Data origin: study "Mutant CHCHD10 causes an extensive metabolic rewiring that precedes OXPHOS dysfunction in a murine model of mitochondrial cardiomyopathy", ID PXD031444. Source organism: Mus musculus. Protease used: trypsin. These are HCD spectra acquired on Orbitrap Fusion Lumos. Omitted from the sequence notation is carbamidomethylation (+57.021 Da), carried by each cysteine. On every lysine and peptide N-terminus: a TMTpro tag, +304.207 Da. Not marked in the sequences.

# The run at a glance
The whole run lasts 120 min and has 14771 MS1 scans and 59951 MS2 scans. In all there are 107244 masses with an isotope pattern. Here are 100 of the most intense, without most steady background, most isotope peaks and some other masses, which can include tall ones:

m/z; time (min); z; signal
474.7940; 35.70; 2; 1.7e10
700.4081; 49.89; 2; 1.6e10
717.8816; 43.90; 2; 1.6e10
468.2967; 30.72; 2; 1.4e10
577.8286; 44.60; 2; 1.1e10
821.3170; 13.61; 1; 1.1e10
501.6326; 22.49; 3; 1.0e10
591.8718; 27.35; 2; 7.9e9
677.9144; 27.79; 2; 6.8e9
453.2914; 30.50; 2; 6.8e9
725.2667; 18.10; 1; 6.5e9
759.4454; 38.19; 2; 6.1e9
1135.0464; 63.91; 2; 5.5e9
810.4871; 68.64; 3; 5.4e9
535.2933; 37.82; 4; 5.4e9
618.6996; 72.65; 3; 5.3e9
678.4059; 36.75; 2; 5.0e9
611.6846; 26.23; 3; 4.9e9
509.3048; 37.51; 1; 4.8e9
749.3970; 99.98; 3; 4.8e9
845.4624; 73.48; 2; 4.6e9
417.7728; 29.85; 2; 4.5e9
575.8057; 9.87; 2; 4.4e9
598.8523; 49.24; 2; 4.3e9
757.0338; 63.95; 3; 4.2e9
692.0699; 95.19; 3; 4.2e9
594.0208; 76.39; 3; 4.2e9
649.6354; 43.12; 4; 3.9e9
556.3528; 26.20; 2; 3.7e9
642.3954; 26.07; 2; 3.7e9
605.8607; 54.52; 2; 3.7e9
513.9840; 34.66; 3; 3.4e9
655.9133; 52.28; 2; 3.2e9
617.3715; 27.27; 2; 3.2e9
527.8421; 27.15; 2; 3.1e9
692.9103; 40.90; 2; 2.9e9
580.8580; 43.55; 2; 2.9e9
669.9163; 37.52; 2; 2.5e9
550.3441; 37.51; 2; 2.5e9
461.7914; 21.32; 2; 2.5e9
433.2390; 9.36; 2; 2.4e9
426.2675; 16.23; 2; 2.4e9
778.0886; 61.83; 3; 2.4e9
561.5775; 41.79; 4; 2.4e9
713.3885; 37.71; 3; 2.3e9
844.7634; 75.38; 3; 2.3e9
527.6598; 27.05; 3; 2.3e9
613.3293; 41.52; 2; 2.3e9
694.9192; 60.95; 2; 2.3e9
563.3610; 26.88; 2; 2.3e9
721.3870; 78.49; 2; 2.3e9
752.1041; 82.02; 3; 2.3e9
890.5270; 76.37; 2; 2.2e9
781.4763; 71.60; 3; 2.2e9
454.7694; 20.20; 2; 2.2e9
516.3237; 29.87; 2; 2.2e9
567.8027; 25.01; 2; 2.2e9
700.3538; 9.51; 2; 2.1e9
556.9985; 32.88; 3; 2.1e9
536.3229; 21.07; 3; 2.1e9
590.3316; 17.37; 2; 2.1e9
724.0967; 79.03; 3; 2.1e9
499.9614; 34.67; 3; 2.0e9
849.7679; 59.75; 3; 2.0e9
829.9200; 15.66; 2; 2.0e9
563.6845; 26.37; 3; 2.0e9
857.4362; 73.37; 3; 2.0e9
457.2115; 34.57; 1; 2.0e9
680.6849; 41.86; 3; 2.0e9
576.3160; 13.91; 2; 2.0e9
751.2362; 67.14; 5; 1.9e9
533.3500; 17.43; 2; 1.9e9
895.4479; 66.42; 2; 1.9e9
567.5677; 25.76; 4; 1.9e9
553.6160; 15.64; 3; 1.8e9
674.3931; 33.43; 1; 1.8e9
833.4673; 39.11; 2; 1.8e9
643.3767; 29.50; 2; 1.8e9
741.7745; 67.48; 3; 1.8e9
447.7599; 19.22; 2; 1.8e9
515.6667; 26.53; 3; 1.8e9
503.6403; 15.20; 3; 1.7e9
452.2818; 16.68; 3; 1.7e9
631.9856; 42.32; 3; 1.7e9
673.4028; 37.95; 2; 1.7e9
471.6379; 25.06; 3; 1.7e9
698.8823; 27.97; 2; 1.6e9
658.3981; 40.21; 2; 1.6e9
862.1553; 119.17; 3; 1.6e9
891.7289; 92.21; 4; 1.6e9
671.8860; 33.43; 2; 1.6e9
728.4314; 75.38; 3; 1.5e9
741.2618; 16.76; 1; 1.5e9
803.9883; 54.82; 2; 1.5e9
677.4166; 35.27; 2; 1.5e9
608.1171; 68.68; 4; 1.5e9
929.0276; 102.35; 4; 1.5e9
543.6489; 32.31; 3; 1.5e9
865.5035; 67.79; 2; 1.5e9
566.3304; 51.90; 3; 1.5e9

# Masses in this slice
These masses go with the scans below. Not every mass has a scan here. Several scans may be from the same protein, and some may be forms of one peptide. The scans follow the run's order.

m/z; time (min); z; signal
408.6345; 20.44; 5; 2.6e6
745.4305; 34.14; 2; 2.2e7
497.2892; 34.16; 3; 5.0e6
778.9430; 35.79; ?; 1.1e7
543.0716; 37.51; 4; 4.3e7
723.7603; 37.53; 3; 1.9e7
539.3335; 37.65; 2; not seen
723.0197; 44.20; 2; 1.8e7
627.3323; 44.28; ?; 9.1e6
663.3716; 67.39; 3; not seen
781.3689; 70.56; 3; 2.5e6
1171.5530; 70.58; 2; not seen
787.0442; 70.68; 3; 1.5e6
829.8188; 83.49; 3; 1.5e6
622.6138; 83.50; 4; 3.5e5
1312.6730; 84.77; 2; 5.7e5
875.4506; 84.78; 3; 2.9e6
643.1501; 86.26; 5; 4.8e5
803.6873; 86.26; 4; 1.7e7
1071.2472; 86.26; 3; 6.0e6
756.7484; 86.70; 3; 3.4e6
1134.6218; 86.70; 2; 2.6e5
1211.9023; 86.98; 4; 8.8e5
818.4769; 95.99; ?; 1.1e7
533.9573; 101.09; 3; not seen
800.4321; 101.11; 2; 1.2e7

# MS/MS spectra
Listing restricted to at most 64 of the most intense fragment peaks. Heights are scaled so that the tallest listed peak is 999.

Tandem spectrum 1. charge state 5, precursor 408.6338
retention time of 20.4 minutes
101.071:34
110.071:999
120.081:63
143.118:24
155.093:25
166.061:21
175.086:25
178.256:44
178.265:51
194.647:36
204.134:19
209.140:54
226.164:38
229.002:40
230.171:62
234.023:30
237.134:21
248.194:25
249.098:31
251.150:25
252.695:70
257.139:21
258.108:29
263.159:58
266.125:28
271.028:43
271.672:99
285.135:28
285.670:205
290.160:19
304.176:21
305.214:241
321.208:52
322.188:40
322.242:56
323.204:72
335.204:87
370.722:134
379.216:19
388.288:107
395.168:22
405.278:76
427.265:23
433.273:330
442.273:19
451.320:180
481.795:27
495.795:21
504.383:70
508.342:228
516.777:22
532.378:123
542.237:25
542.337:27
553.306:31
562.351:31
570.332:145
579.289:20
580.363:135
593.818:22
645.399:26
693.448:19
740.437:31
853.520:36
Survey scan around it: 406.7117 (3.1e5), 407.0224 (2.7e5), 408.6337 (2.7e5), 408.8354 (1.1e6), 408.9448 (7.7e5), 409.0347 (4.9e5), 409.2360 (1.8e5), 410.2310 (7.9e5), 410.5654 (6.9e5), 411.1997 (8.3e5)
Peptide call: QHVALHQEFHGK
Confidence in the match: very high, 99%
Ion assignments: y1 +K = 451.32, y1++ = 226.16, y2 +G = 508.34, y3 +H = 645.40, y3++ = 323.20, y7++ = 593.82, b1 +Q = 433.27, b2 +H = 570.33, b2++ = 285.67, b3++ +V = 335.20, b4 +A = 740.44, b4++ = 370.72, b5 +L = 853.52, b5++ = 427.27, b6++ +H = 495.80, y6-NH3++ = 516.78, b2-NH3 = 553.31, a1 = 405.28, a2 = 542.34, int. HV-CO = 209.14, int. HV = 237.13, int. LH = 251.15, int. FH-CO = 257.14, int. QE = 258.11, int. HQ = 266.13, int. FH = 285.14, int. ALH = 322.19, int. HQE = 395.17, int. HQEF = 542.24, imm. Q = 101.07, imm. H = 110.07, imm. F = 120.08, cleaved tag = 305.21

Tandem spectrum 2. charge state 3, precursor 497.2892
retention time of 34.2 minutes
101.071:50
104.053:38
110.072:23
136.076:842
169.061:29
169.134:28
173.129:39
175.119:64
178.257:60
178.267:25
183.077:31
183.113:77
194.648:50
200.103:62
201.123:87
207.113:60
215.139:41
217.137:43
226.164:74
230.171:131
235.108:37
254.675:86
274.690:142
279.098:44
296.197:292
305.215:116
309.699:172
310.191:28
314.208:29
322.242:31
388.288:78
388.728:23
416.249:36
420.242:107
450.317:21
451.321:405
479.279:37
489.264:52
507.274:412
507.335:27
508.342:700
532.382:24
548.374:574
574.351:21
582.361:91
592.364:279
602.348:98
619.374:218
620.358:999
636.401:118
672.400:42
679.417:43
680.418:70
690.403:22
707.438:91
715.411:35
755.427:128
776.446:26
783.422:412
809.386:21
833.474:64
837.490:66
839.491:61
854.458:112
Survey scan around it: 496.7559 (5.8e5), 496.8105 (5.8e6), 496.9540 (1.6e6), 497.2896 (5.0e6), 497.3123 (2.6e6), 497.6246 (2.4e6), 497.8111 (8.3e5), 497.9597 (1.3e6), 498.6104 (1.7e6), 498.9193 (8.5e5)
Peptide call: DSLYAQGK
Confidence in the match: very high, 99%
Ion assignments: y1 +K = 451.32, y1++ = 226.16, y2 +G = 508.34, y2++ = 254.68, y3 +Q = 636.40, y4 +A = 707.44, b1 +D = 420.24, b2 +S = 507.27, b3 +L = 620.36, b4 +Y = 783.42, b5 +A = 854.46, y3-NH3 = 619.37, y3-NH3++ = 310.19, b2-H2O = 489.26, b3-H2O = 602.35, a2 = 479.28, a3 = 592.36, a4 = 755.43, int. SL-CO = 173.13, int. SL-H2O = 183.11, int. AQ = 200.10, int. SL = 201.12, int. YA-CO = 207.11, int. YA = 235.11, imm. Q = 101.07, imm. Y = 136.08, cleaved tag = 305.22

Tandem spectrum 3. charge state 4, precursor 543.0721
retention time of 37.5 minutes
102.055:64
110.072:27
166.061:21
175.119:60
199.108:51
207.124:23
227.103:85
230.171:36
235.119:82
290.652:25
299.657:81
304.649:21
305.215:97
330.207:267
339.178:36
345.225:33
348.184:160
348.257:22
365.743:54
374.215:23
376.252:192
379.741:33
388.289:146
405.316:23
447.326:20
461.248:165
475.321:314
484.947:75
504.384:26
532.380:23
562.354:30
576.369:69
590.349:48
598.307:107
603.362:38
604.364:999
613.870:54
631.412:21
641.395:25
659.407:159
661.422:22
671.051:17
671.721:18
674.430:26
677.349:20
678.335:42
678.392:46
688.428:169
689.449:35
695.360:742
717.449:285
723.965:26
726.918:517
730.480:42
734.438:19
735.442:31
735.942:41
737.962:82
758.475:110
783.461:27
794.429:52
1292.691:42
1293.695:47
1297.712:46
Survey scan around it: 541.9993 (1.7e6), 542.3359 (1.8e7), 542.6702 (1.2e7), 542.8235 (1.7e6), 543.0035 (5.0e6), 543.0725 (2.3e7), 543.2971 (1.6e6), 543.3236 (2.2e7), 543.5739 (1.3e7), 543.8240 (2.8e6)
Peptide call: AVEIPEKVPHSQAR
Confidence in the match: very high, 99%
Ion assignments: y1 +R = 175.12, y3 +QA = 374.22, y4 +S = 461.25, y5 +H = 598.31, y5++ = 299.66, y6 +P = 695.36, y6++ = 348.18, y7 +V = 794.43, y8++ +K = 613.87, y9++ +E = 678.39, y10++ +P = 726.92, y10+++ = 484.95, y11++ +I = 783.46, b1 +A = 376.25, b2 +V = 475.32, b3 +E = 604.36, b4 +I = 717.45, b7++ +PEK = 688.43, b8++ +V = 737.96, y5-H2O++ = 290.65, y6-H2O = 677.35, y6-NH3 = 678.34, y6-H2O++ = 339.18, a1 = 348.26, a2 = 447.33, a3 = 576.37, a4 = 689.45, int. PE-CO = 199.11, int. PH-CO = 207.12, int. PE = 227.10, int. PH = 235.12, int. KV-CO = 504.38, int. KV = 532.38, int. EK = 562.35, int. PEK-H2O = 641.40, int. PEK = 659.41, int. EKV = 661.42, int. PEKV = 758.48, imm. E = 102.06, imm. H = 110.07, cleaved tag = 305.22

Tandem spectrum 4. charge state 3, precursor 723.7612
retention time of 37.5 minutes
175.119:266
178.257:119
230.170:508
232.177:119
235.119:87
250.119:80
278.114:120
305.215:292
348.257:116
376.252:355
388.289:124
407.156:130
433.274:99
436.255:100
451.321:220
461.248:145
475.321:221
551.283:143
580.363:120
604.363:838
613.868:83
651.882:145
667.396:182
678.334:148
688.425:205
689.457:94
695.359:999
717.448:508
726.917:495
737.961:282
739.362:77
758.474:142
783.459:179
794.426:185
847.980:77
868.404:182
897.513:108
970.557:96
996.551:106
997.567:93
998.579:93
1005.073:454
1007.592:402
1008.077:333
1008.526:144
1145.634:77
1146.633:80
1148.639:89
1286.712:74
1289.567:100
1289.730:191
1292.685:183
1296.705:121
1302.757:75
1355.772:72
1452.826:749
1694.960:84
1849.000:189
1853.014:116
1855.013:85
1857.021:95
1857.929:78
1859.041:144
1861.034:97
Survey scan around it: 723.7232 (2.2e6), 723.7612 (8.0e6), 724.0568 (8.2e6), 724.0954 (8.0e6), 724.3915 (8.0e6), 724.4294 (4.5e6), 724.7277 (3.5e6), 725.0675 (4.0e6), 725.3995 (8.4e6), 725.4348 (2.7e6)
The same neutral mass as scan 3, in a different charge state and at about the same time. Recurring here: that scan's b8++, y1, y4, y6, y7, y8++, y10++ and y11++.
Peptide call: AVEIPEKVPHSQAR
Confidence in the match: very high, 99%
Ion assignments: y1 +R = 175.12, y4 +SQA = 461.25, y6 +PH = 695.36, y7 +V = 794.43, y8++ +K = 613.87, y9 +E = 1355.77, y10 +P = 1452.83, y10++ = 726.92, y11++ +I = 783.46, y12 +E = 1694.96, y12++ = 847.98, y13++ +V = 897.51, b1 +A = 376.25, b2 +V = 475.32, b3 +E = 604.36, b4 +I = 717.45, b7++ +PEK = 688.43, b8++ +V = 737.96, y6-NH3 = 678.33, a1 = 348.26, a4 = 689.46, int. PH = 235.12, int. PEKV = 758.47, cleaved tag = 305.22

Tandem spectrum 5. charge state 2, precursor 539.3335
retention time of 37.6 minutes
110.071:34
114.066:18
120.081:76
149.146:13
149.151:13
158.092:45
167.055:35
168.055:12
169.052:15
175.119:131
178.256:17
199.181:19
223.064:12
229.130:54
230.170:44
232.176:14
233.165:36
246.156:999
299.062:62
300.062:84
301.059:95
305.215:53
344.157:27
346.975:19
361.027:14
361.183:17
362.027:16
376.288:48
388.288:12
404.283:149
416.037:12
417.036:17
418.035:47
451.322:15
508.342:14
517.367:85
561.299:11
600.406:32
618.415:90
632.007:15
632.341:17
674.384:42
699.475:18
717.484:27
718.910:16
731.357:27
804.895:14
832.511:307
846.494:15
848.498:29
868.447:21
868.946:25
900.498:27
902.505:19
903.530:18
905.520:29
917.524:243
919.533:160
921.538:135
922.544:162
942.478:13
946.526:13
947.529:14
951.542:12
Peptide call: VLTVDAR
Confidence in the match: high, 90%
Other candidates: VITVDAR, very low, 10%
The I/L forms fit the peaks equally well.
Ion assignments (first sequence): y1 +R = 175.12, y2 +A = 246.16, y3 +D = 361.18, y5 +TV = 561.30, y6 +L = 674.38, b1 +V = 404.28, b2 +L = 517.37, b3 +T = 618.42, b4 +V = 717.48, b5 +D = 832.51, y1-NH3 = 158.09, y2-NH3 = 229.13, y3-NH3 = 344.16, b3-H2O = 600.41, b4-H2O = 699.48, a1 = 376.29, cleaved tag = 305.22

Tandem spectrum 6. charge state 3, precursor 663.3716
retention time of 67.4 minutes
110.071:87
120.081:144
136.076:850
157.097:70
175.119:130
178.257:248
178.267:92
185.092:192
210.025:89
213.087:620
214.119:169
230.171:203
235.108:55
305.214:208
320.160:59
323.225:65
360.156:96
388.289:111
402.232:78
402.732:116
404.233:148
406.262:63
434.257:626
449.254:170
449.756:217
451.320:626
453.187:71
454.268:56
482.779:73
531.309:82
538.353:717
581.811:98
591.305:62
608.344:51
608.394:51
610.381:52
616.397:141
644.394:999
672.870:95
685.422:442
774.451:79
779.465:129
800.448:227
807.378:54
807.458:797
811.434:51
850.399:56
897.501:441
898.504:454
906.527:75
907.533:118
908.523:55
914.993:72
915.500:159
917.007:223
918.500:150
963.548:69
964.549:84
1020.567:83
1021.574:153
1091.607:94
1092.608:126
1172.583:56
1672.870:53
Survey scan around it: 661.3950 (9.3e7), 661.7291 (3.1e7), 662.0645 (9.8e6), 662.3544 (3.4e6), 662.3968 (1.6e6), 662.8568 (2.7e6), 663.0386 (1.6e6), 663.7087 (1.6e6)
Peptide call: EPLYVGGAPDFSK
Confidence in the match: very high, 99%
Ion assignments: y1 +K = 451.32, y2 +S = 538.35, y3 +F = 685.42, y4 +D = 800.45, y5 +P = 897.50, y5++ = 449.25, b1 +E = 434.26, b2 +P = 531.31, b3 +L = 644.39, b4 +Y = 807.46, b5 +V = 906.53, b6 +G = 963.55, b7 +G = 1020.57, b8 +A = 1091.61, a1 = 406.26, a3 = 616.40, a4 = 779.47, int. VG = 157.10, int. PD-CO = 185.09, int. PD = 213.09, int. VGG = 214.12, int. FS = 235.11, int. YVG = 320.16, int. PDF = 360.16, imm. F = 120.08, imm. Y = 136.08, cleaved tag = 305.21, y5 isotope = 898.50, b6 isotope = 964.55, b8 isotope = 1092.61

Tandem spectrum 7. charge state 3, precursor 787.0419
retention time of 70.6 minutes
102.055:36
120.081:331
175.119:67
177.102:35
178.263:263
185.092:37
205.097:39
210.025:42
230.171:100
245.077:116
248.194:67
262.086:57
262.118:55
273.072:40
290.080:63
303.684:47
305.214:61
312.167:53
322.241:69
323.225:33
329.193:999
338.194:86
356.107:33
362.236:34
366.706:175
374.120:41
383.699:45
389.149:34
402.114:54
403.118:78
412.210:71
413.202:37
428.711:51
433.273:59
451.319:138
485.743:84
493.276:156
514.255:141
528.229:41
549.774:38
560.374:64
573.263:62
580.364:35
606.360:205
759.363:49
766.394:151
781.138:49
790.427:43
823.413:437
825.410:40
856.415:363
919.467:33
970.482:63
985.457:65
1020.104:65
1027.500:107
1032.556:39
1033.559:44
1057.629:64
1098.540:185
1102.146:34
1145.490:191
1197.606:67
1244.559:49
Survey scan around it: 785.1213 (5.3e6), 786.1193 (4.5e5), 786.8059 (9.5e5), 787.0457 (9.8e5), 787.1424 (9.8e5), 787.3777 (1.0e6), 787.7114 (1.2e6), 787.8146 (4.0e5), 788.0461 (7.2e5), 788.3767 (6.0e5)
Peptide call: GMLCGFGAVCEP(+15.99)SVEDPGR picked at isotope +1
Confidence in the match: high, 90%
Ion assignments: y1 +R = 175.12, y3 +PG = 329.19, y5 +ED = 573.26, y7 +SV = 759.36, b1 +G = 362.24, b2 +M = 493.28, b3 +L = 606.36, b4 +C = 766.39, b5 +G = 823.41, b6 +F = 970.48, b7 +G = 1027.50, b8 +A = 1098.54, b9 +V = 1197.61, y3-NH3 = 312.17, int. GF-CO = 177.10, int. GF = 205.10, int. ED = 245.08, int. CE-CO = 262.09, int. GFG = 262.12, int. CE = 290.08, int. VCE = 389.15, imm. E = 102.06, imm. F = 120.08, cleaved tag = 305.21

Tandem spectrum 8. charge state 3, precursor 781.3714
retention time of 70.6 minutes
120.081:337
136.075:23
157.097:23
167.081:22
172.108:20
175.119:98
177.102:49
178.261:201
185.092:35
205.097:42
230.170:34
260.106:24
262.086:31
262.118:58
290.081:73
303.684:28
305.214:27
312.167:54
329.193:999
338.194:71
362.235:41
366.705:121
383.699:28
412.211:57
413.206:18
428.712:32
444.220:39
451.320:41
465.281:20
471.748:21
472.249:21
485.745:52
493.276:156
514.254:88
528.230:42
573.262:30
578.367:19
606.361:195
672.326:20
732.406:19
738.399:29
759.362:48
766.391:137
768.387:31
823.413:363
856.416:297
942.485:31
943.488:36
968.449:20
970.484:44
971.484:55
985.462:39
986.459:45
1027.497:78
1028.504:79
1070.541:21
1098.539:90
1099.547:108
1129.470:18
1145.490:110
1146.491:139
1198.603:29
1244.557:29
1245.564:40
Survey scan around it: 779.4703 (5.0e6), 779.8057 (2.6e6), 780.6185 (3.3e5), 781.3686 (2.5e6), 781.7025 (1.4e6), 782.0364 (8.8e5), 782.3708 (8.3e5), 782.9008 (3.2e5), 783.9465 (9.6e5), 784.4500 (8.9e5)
Peptide call: GMLCGFGAVCEPSVEDPGR
Confidence in the match: very high, 99%
Ion assignments: y1 +R = 175.12, y3 +PG = 329.19, y4 +D = 444.22, y5 +E = 573.26, y6 +V = 672.33, y7 +S = 759.36, y8 +P = 856.42, y8++ = 428.71, y9 +E = 985.46, y10 +C = 1145.49, y11 +V = 1244.56, b1 +G = 362.24, b2 +M = 493.28, b3 +L = 606.36, b4 +C = 766.39, b5 +G = 823.41, b6 +F = 970.48, b7 +G = 1027.50, b8 +A = 1098.54, y3-NH3 = 312.17, a2 = 465.28, a3 = 578.37, a4 = 738.40, a6 = 942.49, a8 = 1070.54, int. PS-CO = 157.10, int. PS-H2O = 167.08, int. GF-CO = 177.10, int. PS = 185.09, int. GF = 205.10, int. VC = 260.11, int. CE-CO = 262.09, int. GFG = 262.12, int. CE = 290.08, int. EPSV = 413.21, int. PSVED = 528.23, imm. F = 120.08, cleaved tag = 305.21, a6 isotope = 943.49, y9 isotope = 986.46, b7 isotope = 1028.50, b8 isotope = 1099.55, y10 isotope = 1146.49, y11 isotope = 1245.56

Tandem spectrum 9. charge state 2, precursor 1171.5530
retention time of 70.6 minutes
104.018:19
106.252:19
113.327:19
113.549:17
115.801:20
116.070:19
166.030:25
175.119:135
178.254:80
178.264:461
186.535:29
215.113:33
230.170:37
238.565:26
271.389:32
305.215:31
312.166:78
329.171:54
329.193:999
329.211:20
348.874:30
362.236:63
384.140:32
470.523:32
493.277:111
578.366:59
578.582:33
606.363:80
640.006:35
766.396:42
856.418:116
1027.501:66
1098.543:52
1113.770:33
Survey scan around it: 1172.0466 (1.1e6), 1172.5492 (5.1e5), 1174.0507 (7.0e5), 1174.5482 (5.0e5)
The same neutral mass as scan 8, in a different charge state and at about the same time. The peaks in common include scan 8's b2, b3, b4, b7, b8, y1, y3 and y8.
Peptide call: GMLCGFGAVCEPSVEDPGR
Confidence in the match: very high, 99%
Ion assignments: y1 +R = 175.12, y3 +PG = 329.19, y8 = 856.42, b1 +G = 362.24, b2 +M = 493.28, b3 +L = 606.36, b4 +C = 766.40, b7 +GFG = 1027.50, b8 +A = 1098.54, y2-NH3 = 215.11, y3-NH3 = 312.17, a3 = 578.37, cleaved tag = 305.22

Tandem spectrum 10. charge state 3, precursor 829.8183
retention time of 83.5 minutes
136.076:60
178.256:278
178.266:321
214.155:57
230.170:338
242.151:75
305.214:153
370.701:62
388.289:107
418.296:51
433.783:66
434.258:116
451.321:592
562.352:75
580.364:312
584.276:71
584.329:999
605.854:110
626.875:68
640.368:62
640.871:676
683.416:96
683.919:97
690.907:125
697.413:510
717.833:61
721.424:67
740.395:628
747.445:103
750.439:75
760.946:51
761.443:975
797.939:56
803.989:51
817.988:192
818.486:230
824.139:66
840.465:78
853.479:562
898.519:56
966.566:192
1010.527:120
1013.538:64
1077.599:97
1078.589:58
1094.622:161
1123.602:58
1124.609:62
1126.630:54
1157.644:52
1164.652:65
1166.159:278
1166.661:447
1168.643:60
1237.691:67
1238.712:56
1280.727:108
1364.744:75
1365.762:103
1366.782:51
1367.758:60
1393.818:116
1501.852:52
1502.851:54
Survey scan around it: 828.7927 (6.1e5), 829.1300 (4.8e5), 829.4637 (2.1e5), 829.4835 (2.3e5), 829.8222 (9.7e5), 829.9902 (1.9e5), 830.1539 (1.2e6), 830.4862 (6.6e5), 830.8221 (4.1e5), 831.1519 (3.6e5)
Peptide call: EKGEDLIQILCEK
Confidence in the match: very high, 99%
Ion assignments: y1 +K = 451.32, y2 +E = 580.36, y3 +C = 740.40, y3++ = 370.70, y4 +L = 853.48, y5 +I = 966.57, y6 +Q = 1094.62, b1 +E = 434.26, b2++ +K = 433.78, b5++ +GED = 584.33, b6 +L = 1280.73, b6++ = 640.87, b7 +I = 1393.82, b7++ = 697.41, b8++ +Q = 761.44, b9++ +I = 817.99, y2-H2O = 562.35, y6-NH3 = 1077.60, parent-NH3+++ = 824.14, int. IQ-CO = 214.16, int. IQ = 242.15, cleaved tag = 305.21, b9++ isotope = 818.49

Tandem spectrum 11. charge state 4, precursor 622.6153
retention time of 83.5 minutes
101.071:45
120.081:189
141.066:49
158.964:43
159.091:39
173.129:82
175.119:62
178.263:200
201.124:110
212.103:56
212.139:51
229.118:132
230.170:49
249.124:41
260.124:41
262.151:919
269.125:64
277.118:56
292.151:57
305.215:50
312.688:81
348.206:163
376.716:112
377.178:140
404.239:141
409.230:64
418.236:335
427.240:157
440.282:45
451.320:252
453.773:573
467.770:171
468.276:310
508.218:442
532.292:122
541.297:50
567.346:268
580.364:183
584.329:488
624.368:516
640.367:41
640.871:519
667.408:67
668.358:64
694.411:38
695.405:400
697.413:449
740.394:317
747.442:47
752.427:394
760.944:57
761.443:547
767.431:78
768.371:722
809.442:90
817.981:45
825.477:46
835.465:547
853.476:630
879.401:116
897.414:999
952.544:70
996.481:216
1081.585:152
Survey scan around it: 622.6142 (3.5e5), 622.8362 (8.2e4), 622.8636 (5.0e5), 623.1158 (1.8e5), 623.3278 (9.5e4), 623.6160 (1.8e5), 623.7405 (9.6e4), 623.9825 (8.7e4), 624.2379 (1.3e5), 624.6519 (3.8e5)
Same neutral mass as scan 10, at another charge and at about the same time. Recurring here: that scan's b6++, b7++, b8++, b9++, y1, y2, y3 and y4.
Peptide call: EKGEDLIQILCEK
Confidence in the match: very high, 99%
Ion assignments: y1 +K = 451.32, y2 +E = 580.36, y3 +C = 740.39, y4 +L = 853.48, y4++ = 427.24, b5++ = 584.33, b6++ +L = 640.87, b7++ +I = 697.41, b8++ +Q = 761.44, b9++ +I = 817.98, y4-H2O = 835.47, y4-H2O++ = 418.24, imm. Q = 101.07, cleaved tag = 305.22

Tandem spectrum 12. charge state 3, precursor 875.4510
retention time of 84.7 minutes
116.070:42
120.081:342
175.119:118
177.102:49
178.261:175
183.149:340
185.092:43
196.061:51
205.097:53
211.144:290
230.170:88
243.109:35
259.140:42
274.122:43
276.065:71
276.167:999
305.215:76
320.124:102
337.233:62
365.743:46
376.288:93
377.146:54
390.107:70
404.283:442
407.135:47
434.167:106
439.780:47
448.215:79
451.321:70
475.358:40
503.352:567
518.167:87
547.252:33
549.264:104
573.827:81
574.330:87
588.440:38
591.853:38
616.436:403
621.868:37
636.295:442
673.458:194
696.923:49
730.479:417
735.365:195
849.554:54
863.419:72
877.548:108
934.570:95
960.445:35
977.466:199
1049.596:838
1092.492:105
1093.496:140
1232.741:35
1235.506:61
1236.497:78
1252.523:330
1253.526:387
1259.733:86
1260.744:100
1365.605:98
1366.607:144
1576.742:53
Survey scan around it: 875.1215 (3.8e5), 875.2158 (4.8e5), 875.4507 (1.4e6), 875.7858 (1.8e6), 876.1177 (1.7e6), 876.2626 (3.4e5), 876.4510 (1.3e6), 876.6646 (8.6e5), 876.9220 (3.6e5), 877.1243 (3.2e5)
Peptide call: VVIGGFGDPLICDNQVSTGDTR
Confidence in the match: very high, 99%
Ion assignments: y1 +R = 175.12, y2 +T = 276.17, y4 +GD = 448.22, y5 +T = 549.26, y6 +S = 636.30, y7 +V = 735.37, y8 +Q = 863.42, y9 +N = 977.47, y10 +D = 1092.49, y11 +C = 1252.52, y12 +I = 1365.61, b1 +V = 404.28, b2 +V = 503.35, b3 +I = 616.44, b4 +G = 673.46, b5 +G = 730.48, b6 +F = 877.55, b7 +G = 934.57, b8 +D = 1049.60, b10 +PL = 1259.73, y2-NH3 = 259.14, y9-NH3 = 960.45, y11-NH3 = 1235.51, a1 = 376.29, a2 = 475.36, a3 = 588.44, a6 = 849.55, int. GF-CO = 177.10, int. PL-CO = 183.15, int. GF = 205.10, int. PL = 211.14, int. NQ = 243.11, int. IC = 274.12, int. CD = 276.07, int. FGD = 320.12, int. GFGD = 377.15, int. CDN = 390.11, int. CDNQ = 518.17, imm. F = 120.08, cleaved tag = 305.22, y10 isotope = 1093.50, y11 isotope = 1253.53, b10 isotope = 1260.74, y12 isotope = 1366.61

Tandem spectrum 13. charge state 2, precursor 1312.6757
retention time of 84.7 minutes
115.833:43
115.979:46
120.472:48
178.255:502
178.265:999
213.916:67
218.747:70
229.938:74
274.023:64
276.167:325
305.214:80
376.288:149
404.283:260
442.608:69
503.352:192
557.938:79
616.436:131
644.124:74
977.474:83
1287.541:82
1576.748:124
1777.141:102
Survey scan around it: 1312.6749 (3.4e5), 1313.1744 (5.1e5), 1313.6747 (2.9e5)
The same neutral mass as scan 12, in a different charge state and at about the same time. Shared peaks include that scan's b1, b2, b3, y2 and y9.
Peptide call: VVIGGFGDPLICDNQVSTGDTR
Confidence in the match: low, 60%
Ion assignments: y2 +TR = 276.17, y9 = 977.47, b1 +V = 404.28, b2 +V = 503.35, b3 +I = 616.44, a1 = 376.29, cleaved tag = 305.21

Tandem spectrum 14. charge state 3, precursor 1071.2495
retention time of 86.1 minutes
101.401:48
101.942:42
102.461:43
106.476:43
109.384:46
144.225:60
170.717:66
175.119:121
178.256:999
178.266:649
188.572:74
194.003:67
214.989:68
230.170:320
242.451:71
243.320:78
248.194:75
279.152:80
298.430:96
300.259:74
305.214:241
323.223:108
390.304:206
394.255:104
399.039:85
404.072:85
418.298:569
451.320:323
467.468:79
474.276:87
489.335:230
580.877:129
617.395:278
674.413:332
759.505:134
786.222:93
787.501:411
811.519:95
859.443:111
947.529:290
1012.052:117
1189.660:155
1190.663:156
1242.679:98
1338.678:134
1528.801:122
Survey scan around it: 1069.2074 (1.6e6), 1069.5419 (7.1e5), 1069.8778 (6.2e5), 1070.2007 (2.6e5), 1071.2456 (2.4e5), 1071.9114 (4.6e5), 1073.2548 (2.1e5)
Peptide call: LAQGICLELSEASSCEEFKK
Confidence in the match: high, 90%
Ion assignments: y1 +K = 451.32, b1 +L = 418.30, b2 +A = 489.34, b3 +Q = 617.40, b4 +G = 674.41, b5 +I = 787.50, b6 +C = 947.53, b8 +LE = 1189.66, a1 = 390.30, a5 = 759.51, cleaved tag = 305.21, b8 isotope = 1190.66

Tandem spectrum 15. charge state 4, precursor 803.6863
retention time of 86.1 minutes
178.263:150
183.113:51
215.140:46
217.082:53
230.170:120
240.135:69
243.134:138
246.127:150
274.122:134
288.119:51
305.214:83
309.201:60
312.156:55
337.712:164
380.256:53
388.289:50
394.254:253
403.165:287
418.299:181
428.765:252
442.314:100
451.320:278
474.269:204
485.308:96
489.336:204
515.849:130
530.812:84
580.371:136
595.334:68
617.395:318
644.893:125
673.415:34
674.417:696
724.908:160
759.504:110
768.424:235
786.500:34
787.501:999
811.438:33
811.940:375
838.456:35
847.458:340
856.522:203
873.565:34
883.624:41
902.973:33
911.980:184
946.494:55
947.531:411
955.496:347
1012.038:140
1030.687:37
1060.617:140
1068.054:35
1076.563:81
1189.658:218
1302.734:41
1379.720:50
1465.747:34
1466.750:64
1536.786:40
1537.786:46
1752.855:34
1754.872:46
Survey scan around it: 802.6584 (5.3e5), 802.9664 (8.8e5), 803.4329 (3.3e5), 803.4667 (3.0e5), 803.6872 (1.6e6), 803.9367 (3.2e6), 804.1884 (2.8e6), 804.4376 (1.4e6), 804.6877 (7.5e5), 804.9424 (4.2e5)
Same neutral mass as scan 14, in a different charge state and at about the same time. Shared peaks include scan 14's b1, b2, b3, b4, b5, b6, b8 and y1.
Peptide call: LAQGICLELSEASSCEEFKK
Confidence in the match: very high, 99%
Ion assignments: y1 +K = 451.32, y2 +K = 883.62, y2++ = 442.31, y3 +F = 1030.69, y3++ = 515.85, y4++ +E = 580.37, y5++ +E = 644.89, y6++ +C = 724.91, y7++ +S = 768.42, y8++ +S = 811.94, y9++ +A = 847.46, y10++ +E = 911.98, y11++ +S = 955.50, y12++ +L = 1012.04, y13++ +E = 1076.56, b1 +L = 418.30, b2 +A = 489.34, b3 +Q = 617.40, b4 +G = 674.42, b5 +I = 787.50, b6 +C = 947.53, b7 +L = 1060.62, b8 +E = 1189.66, b9 +L = 1302.73, y9-H2O++ = 838.46, y10-H2O++ = 902.97, y11-H2O++ = 946.49, y13-NH3++ = 1068.05, a5 = 759.50, int. LE-CO = 215.14, int. SE = 217.08, int. LE = 243.13, int. IC-CO = 246.13, int. IC = 274.12, int. SEA = 288.12, int. CLE = 403.17, cleaved tag = 305.21

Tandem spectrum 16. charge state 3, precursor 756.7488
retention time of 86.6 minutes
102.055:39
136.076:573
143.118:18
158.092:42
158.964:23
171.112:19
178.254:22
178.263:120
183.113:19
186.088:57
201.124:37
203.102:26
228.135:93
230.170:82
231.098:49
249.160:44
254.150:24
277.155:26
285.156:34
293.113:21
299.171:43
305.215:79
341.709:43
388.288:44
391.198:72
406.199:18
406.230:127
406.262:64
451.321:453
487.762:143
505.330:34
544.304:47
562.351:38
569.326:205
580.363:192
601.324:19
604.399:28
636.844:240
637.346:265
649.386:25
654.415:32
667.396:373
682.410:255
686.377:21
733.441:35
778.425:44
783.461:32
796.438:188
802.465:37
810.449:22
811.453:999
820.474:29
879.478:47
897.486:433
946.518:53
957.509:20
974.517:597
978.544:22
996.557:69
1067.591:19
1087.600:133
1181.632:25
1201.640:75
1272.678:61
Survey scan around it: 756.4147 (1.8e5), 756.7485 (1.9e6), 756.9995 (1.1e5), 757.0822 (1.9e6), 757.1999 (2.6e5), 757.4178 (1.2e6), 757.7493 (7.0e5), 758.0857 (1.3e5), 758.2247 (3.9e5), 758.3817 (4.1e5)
Peptide call: TYIEYLNAVTESEK
Confidence in the match: very high, 99%
Ion assignments: y1 +K = 451.32, y2 +E = 580.36, y3 +S = 667.40, y4 +E = 796.44, y5 +T = 897.49, y6 +V = 996.56, y7 +A = 1067.59, y8 +N = 1181.63, b1 +T = 406.26, b2 +Y = 569.33, b3 +I = 682.41, b4 +E = 811.45, b5 +Y = 974.52, b6 +L = 1087.60, b7 +N = 1201.64, b8 +A = 1272.68, y2-H2O = 562.35, y3-H2O = 649.39, y4-H2O = 778.43, y5-H2O = 879.48, y6-H2O = 978.54, a3 = 654.42, a4 = 783.46, a5 = 946.52, int. AV-CO = 143.12, int. NA-CO = 158.09, int. AV = 171.11, int. VT-H2O = 183.11, int. NA = 186.09, int. VT = 201.12, int. TE-CO = 203.10, int. LN = 228.14, int. TE = 231.10, int. YI-CO = 249.16, int. YI = 277.16, int. NAV = 285.16, int. EY = 293.11, int. LNA = 299.17, int. YLN = 391.20, int. YIE = 406.20, imm. E = 102.06, imm. Y = 136.08, cleaved tag = 305.22

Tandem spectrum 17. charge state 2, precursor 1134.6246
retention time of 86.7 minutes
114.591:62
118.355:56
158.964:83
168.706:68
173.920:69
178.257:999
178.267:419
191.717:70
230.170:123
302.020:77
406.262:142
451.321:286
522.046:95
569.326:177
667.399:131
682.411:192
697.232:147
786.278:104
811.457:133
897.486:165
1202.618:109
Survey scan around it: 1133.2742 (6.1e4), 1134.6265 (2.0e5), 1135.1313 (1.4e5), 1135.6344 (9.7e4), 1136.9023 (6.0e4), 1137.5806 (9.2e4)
The same neutral mass as scan 16, in a different charge state and at about the same time. Shared peaks include scan 16's b1, b2, b3, b4, y1, y3 and y5.
Peptide call: TYIEYLNAVTESEK
Confidence in the match: high, 90%
Ion assignments: y1 +K = 451.32, y3 +SE = 667.40, y5 +TE = 897.49, b1 +T = 406.26, b2 +Y = 569.33, b3 +I = 682.41, b4 +E = 811.46

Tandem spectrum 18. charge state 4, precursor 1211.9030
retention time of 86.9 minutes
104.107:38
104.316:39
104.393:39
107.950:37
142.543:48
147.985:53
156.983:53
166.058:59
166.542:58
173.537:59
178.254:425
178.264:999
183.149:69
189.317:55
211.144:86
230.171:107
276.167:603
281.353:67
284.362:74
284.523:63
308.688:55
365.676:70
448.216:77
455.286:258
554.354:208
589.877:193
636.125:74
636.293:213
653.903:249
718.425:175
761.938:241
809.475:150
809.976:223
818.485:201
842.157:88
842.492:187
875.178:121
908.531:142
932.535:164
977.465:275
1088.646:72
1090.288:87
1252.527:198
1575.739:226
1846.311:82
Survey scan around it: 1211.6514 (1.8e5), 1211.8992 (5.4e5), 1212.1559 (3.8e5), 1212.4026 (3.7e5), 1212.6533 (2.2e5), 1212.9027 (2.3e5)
Peptide call: GKDVVAQESLLDGGNKVVIGGFGDPLICDNQVSTGDTR picked at isotope +1
Confidence in the match: high, 85%
Ion assignments: y2 +TR = 276.17, y4 +GD = 448.22, y6 +ST = 636.29, y9 +NQV = 977.47, y11 +CD = 1252.53, y14 +PLI = 1575.74, b3++ +GKD = 455.29, b5++ +VV = 554.35, b6++ +A = 589.88, b7++ +Q = 653.90, b8++ +E = 718.43, b9++ +S = 761.94, b10++ +L = 818.49, b12++ +LD = 932.54, b16+++ = 842.16, b17+++ +V = 875.18, b24+++ = 1090.29, b10-H2O++ = 809.48, b10-NH3++ = 809.98, int. PL-CO = 183.15, int. PL = 211.14, b16+++ isotope = 842.49

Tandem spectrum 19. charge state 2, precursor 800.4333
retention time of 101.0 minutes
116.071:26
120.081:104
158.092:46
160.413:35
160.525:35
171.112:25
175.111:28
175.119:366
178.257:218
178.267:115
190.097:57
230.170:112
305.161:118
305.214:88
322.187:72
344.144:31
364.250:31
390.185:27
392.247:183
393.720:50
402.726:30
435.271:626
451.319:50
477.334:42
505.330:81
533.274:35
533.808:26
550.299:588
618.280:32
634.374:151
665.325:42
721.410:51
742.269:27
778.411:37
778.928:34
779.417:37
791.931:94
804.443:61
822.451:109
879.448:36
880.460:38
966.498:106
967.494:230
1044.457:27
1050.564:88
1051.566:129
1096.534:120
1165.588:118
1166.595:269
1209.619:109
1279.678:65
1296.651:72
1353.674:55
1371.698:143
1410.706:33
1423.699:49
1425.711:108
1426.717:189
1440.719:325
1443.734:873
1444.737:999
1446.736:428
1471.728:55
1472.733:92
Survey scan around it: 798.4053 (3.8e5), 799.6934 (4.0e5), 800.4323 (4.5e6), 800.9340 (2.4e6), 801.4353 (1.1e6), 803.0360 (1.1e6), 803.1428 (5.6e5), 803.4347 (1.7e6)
Peptide call: SIESTLDDLFR
Confidence in the match: very high, 99%
Ion assignments: y1 +R = 175.12, y2 +F = 322.19, y3 +L = 435.27, y4 +D = 550.30, y5 +D = 665.33, y6 +L = 778.41, y7 +T = 879.45, y8 +S = 966.50, b1 +S = 392.25, b2 +I = 505.33, b3 +E = 634.37, b4 +S = 721.41, b5 +T = 822.45, b7 +LD = 1050.56, b8 +D = 1165.59, y1-NH3 = 158.09, y2-NH3 = 305.16, y4-NH3 = 533.27, b5-H2O = 804.44, a1 = 364.25, a2 = 477.33, int. LDD = 344.14, imm. F = 120.08, cleaved tag = 305.21

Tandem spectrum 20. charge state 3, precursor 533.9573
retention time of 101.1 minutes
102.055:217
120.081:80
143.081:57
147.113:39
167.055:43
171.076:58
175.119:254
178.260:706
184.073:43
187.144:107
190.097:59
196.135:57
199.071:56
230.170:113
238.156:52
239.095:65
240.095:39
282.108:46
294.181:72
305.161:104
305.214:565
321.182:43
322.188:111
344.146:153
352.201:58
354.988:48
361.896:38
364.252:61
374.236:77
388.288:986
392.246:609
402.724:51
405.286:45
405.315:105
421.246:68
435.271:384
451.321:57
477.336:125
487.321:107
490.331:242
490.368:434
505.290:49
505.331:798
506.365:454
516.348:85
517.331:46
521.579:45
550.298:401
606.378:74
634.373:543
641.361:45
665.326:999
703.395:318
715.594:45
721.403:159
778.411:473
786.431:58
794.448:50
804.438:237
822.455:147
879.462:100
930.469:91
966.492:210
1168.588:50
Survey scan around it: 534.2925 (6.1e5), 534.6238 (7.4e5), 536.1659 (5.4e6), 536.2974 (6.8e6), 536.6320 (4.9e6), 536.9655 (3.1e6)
The same neutral mass as scan 19, in a different charge state and at about the same time. Shared peaks include that scan's y1, y2, y3, y4, y5, y6, y7 and y8.
Peptide call: SIESTLDDLFR
Confidence in the match: very high, 99%
Ion assignments: y1 +R = 175.12, y2 +F = 322.19, y3 +L = 435.27, y4 +D = 550.30, y5 +D = 665.33, y6 +L = 778.41, y7 +T = 879.46, y8 +S = 966.49, b1 +S = 392.25, b2 +I = 505.33, b3 +E = 634.37, b4 +S = 721.40, b5 +T = 822.46, y2-NH3 = 305.16, b2-H2O = 487.32, b4-H2O = 703.40, b5-H2O = 804.44, a1 = 364.25, a2 = 477.34, a3 = 606.38, int. LDD = 344.15, imm. E = 102.06, imm. F = 120.08, cleaved tag = 305.21

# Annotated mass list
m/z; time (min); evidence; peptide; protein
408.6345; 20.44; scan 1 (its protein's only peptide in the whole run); QHVALHQEFHGK; Fmc1 (rests on one peptide)
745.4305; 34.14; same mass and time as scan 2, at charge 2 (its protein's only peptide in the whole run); DSLYAQGK; Rpl36a (rests on one peptide)
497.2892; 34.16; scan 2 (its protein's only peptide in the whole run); DSLYAQGK; Rpl36a (rests on one peptide)
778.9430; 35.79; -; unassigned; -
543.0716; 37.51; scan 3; AVEIPEKVPHSQAR; Abhd11
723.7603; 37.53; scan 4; AVEIPEKVPHSQAR; Abhd11
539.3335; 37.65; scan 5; VLTVDAR; Abhd11
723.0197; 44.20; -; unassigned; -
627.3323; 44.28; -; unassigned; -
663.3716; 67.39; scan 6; EPLYVGGAPDFSK; Agrn
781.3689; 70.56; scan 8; GMLCGFGAVCEPSVEDPGR; Agrn
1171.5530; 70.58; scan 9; GMLCGFGAVCEPSVEDPGR; Agrn
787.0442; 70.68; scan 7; GMLCGFGAVCEP(+15.99)SVEDPGR picked at isotope +1; Agrn
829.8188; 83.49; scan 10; EKGEDLIQILCEK; Cd34
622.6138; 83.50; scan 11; EKGEDLIQILCEK; Cd34
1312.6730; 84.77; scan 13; VVIGGFGDPLICDNQVSTGDTR (uncertain); Agrn, if the peptide is right
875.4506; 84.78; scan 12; VVIGGFGDPLICDNQVSTGDTR; Agrn
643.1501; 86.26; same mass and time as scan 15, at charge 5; LAQGICLELSEASSCEEFKK; Cd34
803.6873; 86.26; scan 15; LAQGICLELSEASSCEEFKK; Cd34
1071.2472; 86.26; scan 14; LAQGICLELSEASSCEEFKK; Cd34
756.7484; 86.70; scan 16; TYIEYLNAVTESEK; Agrn
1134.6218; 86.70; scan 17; TYIEYLNAVTESEK; Agrn
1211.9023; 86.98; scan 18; GKDVVAQESLLDGGNKVVIGGFGDPLICDNQVSTGDTR picked at isotope +1; Agrn
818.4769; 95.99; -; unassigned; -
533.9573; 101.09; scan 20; SIESTLDDLFR; Agrn
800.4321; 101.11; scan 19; SIESTLDDLFR; Agrn

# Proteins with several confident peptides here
- Scans 3, 4 and 5: 2 peptides of sn-1-specific diacylglycerol lipase ABHD11 (Abhd11, Q8K4F5). These scans cover residues 89-95 and 178-191 of its 307 residues.
- Scans 6, 7, 8, 9, 12, 16, 17, 18, 19 and 20: 6 peptides of Agrin (Agrn, M0QWP1). These scans cover residues 78-115, 176-194, 1159-1169, 1750-1762 and 1862-1875 of its 2034 residues. Scan 13 may belong here too.
- Scans 10, 11, 14 and 15: 2 peptides of Hematopoietic progenitor cell antigen CD34 (Cd34, Q64314). These scans cover residues 182-214 of its 382 residues.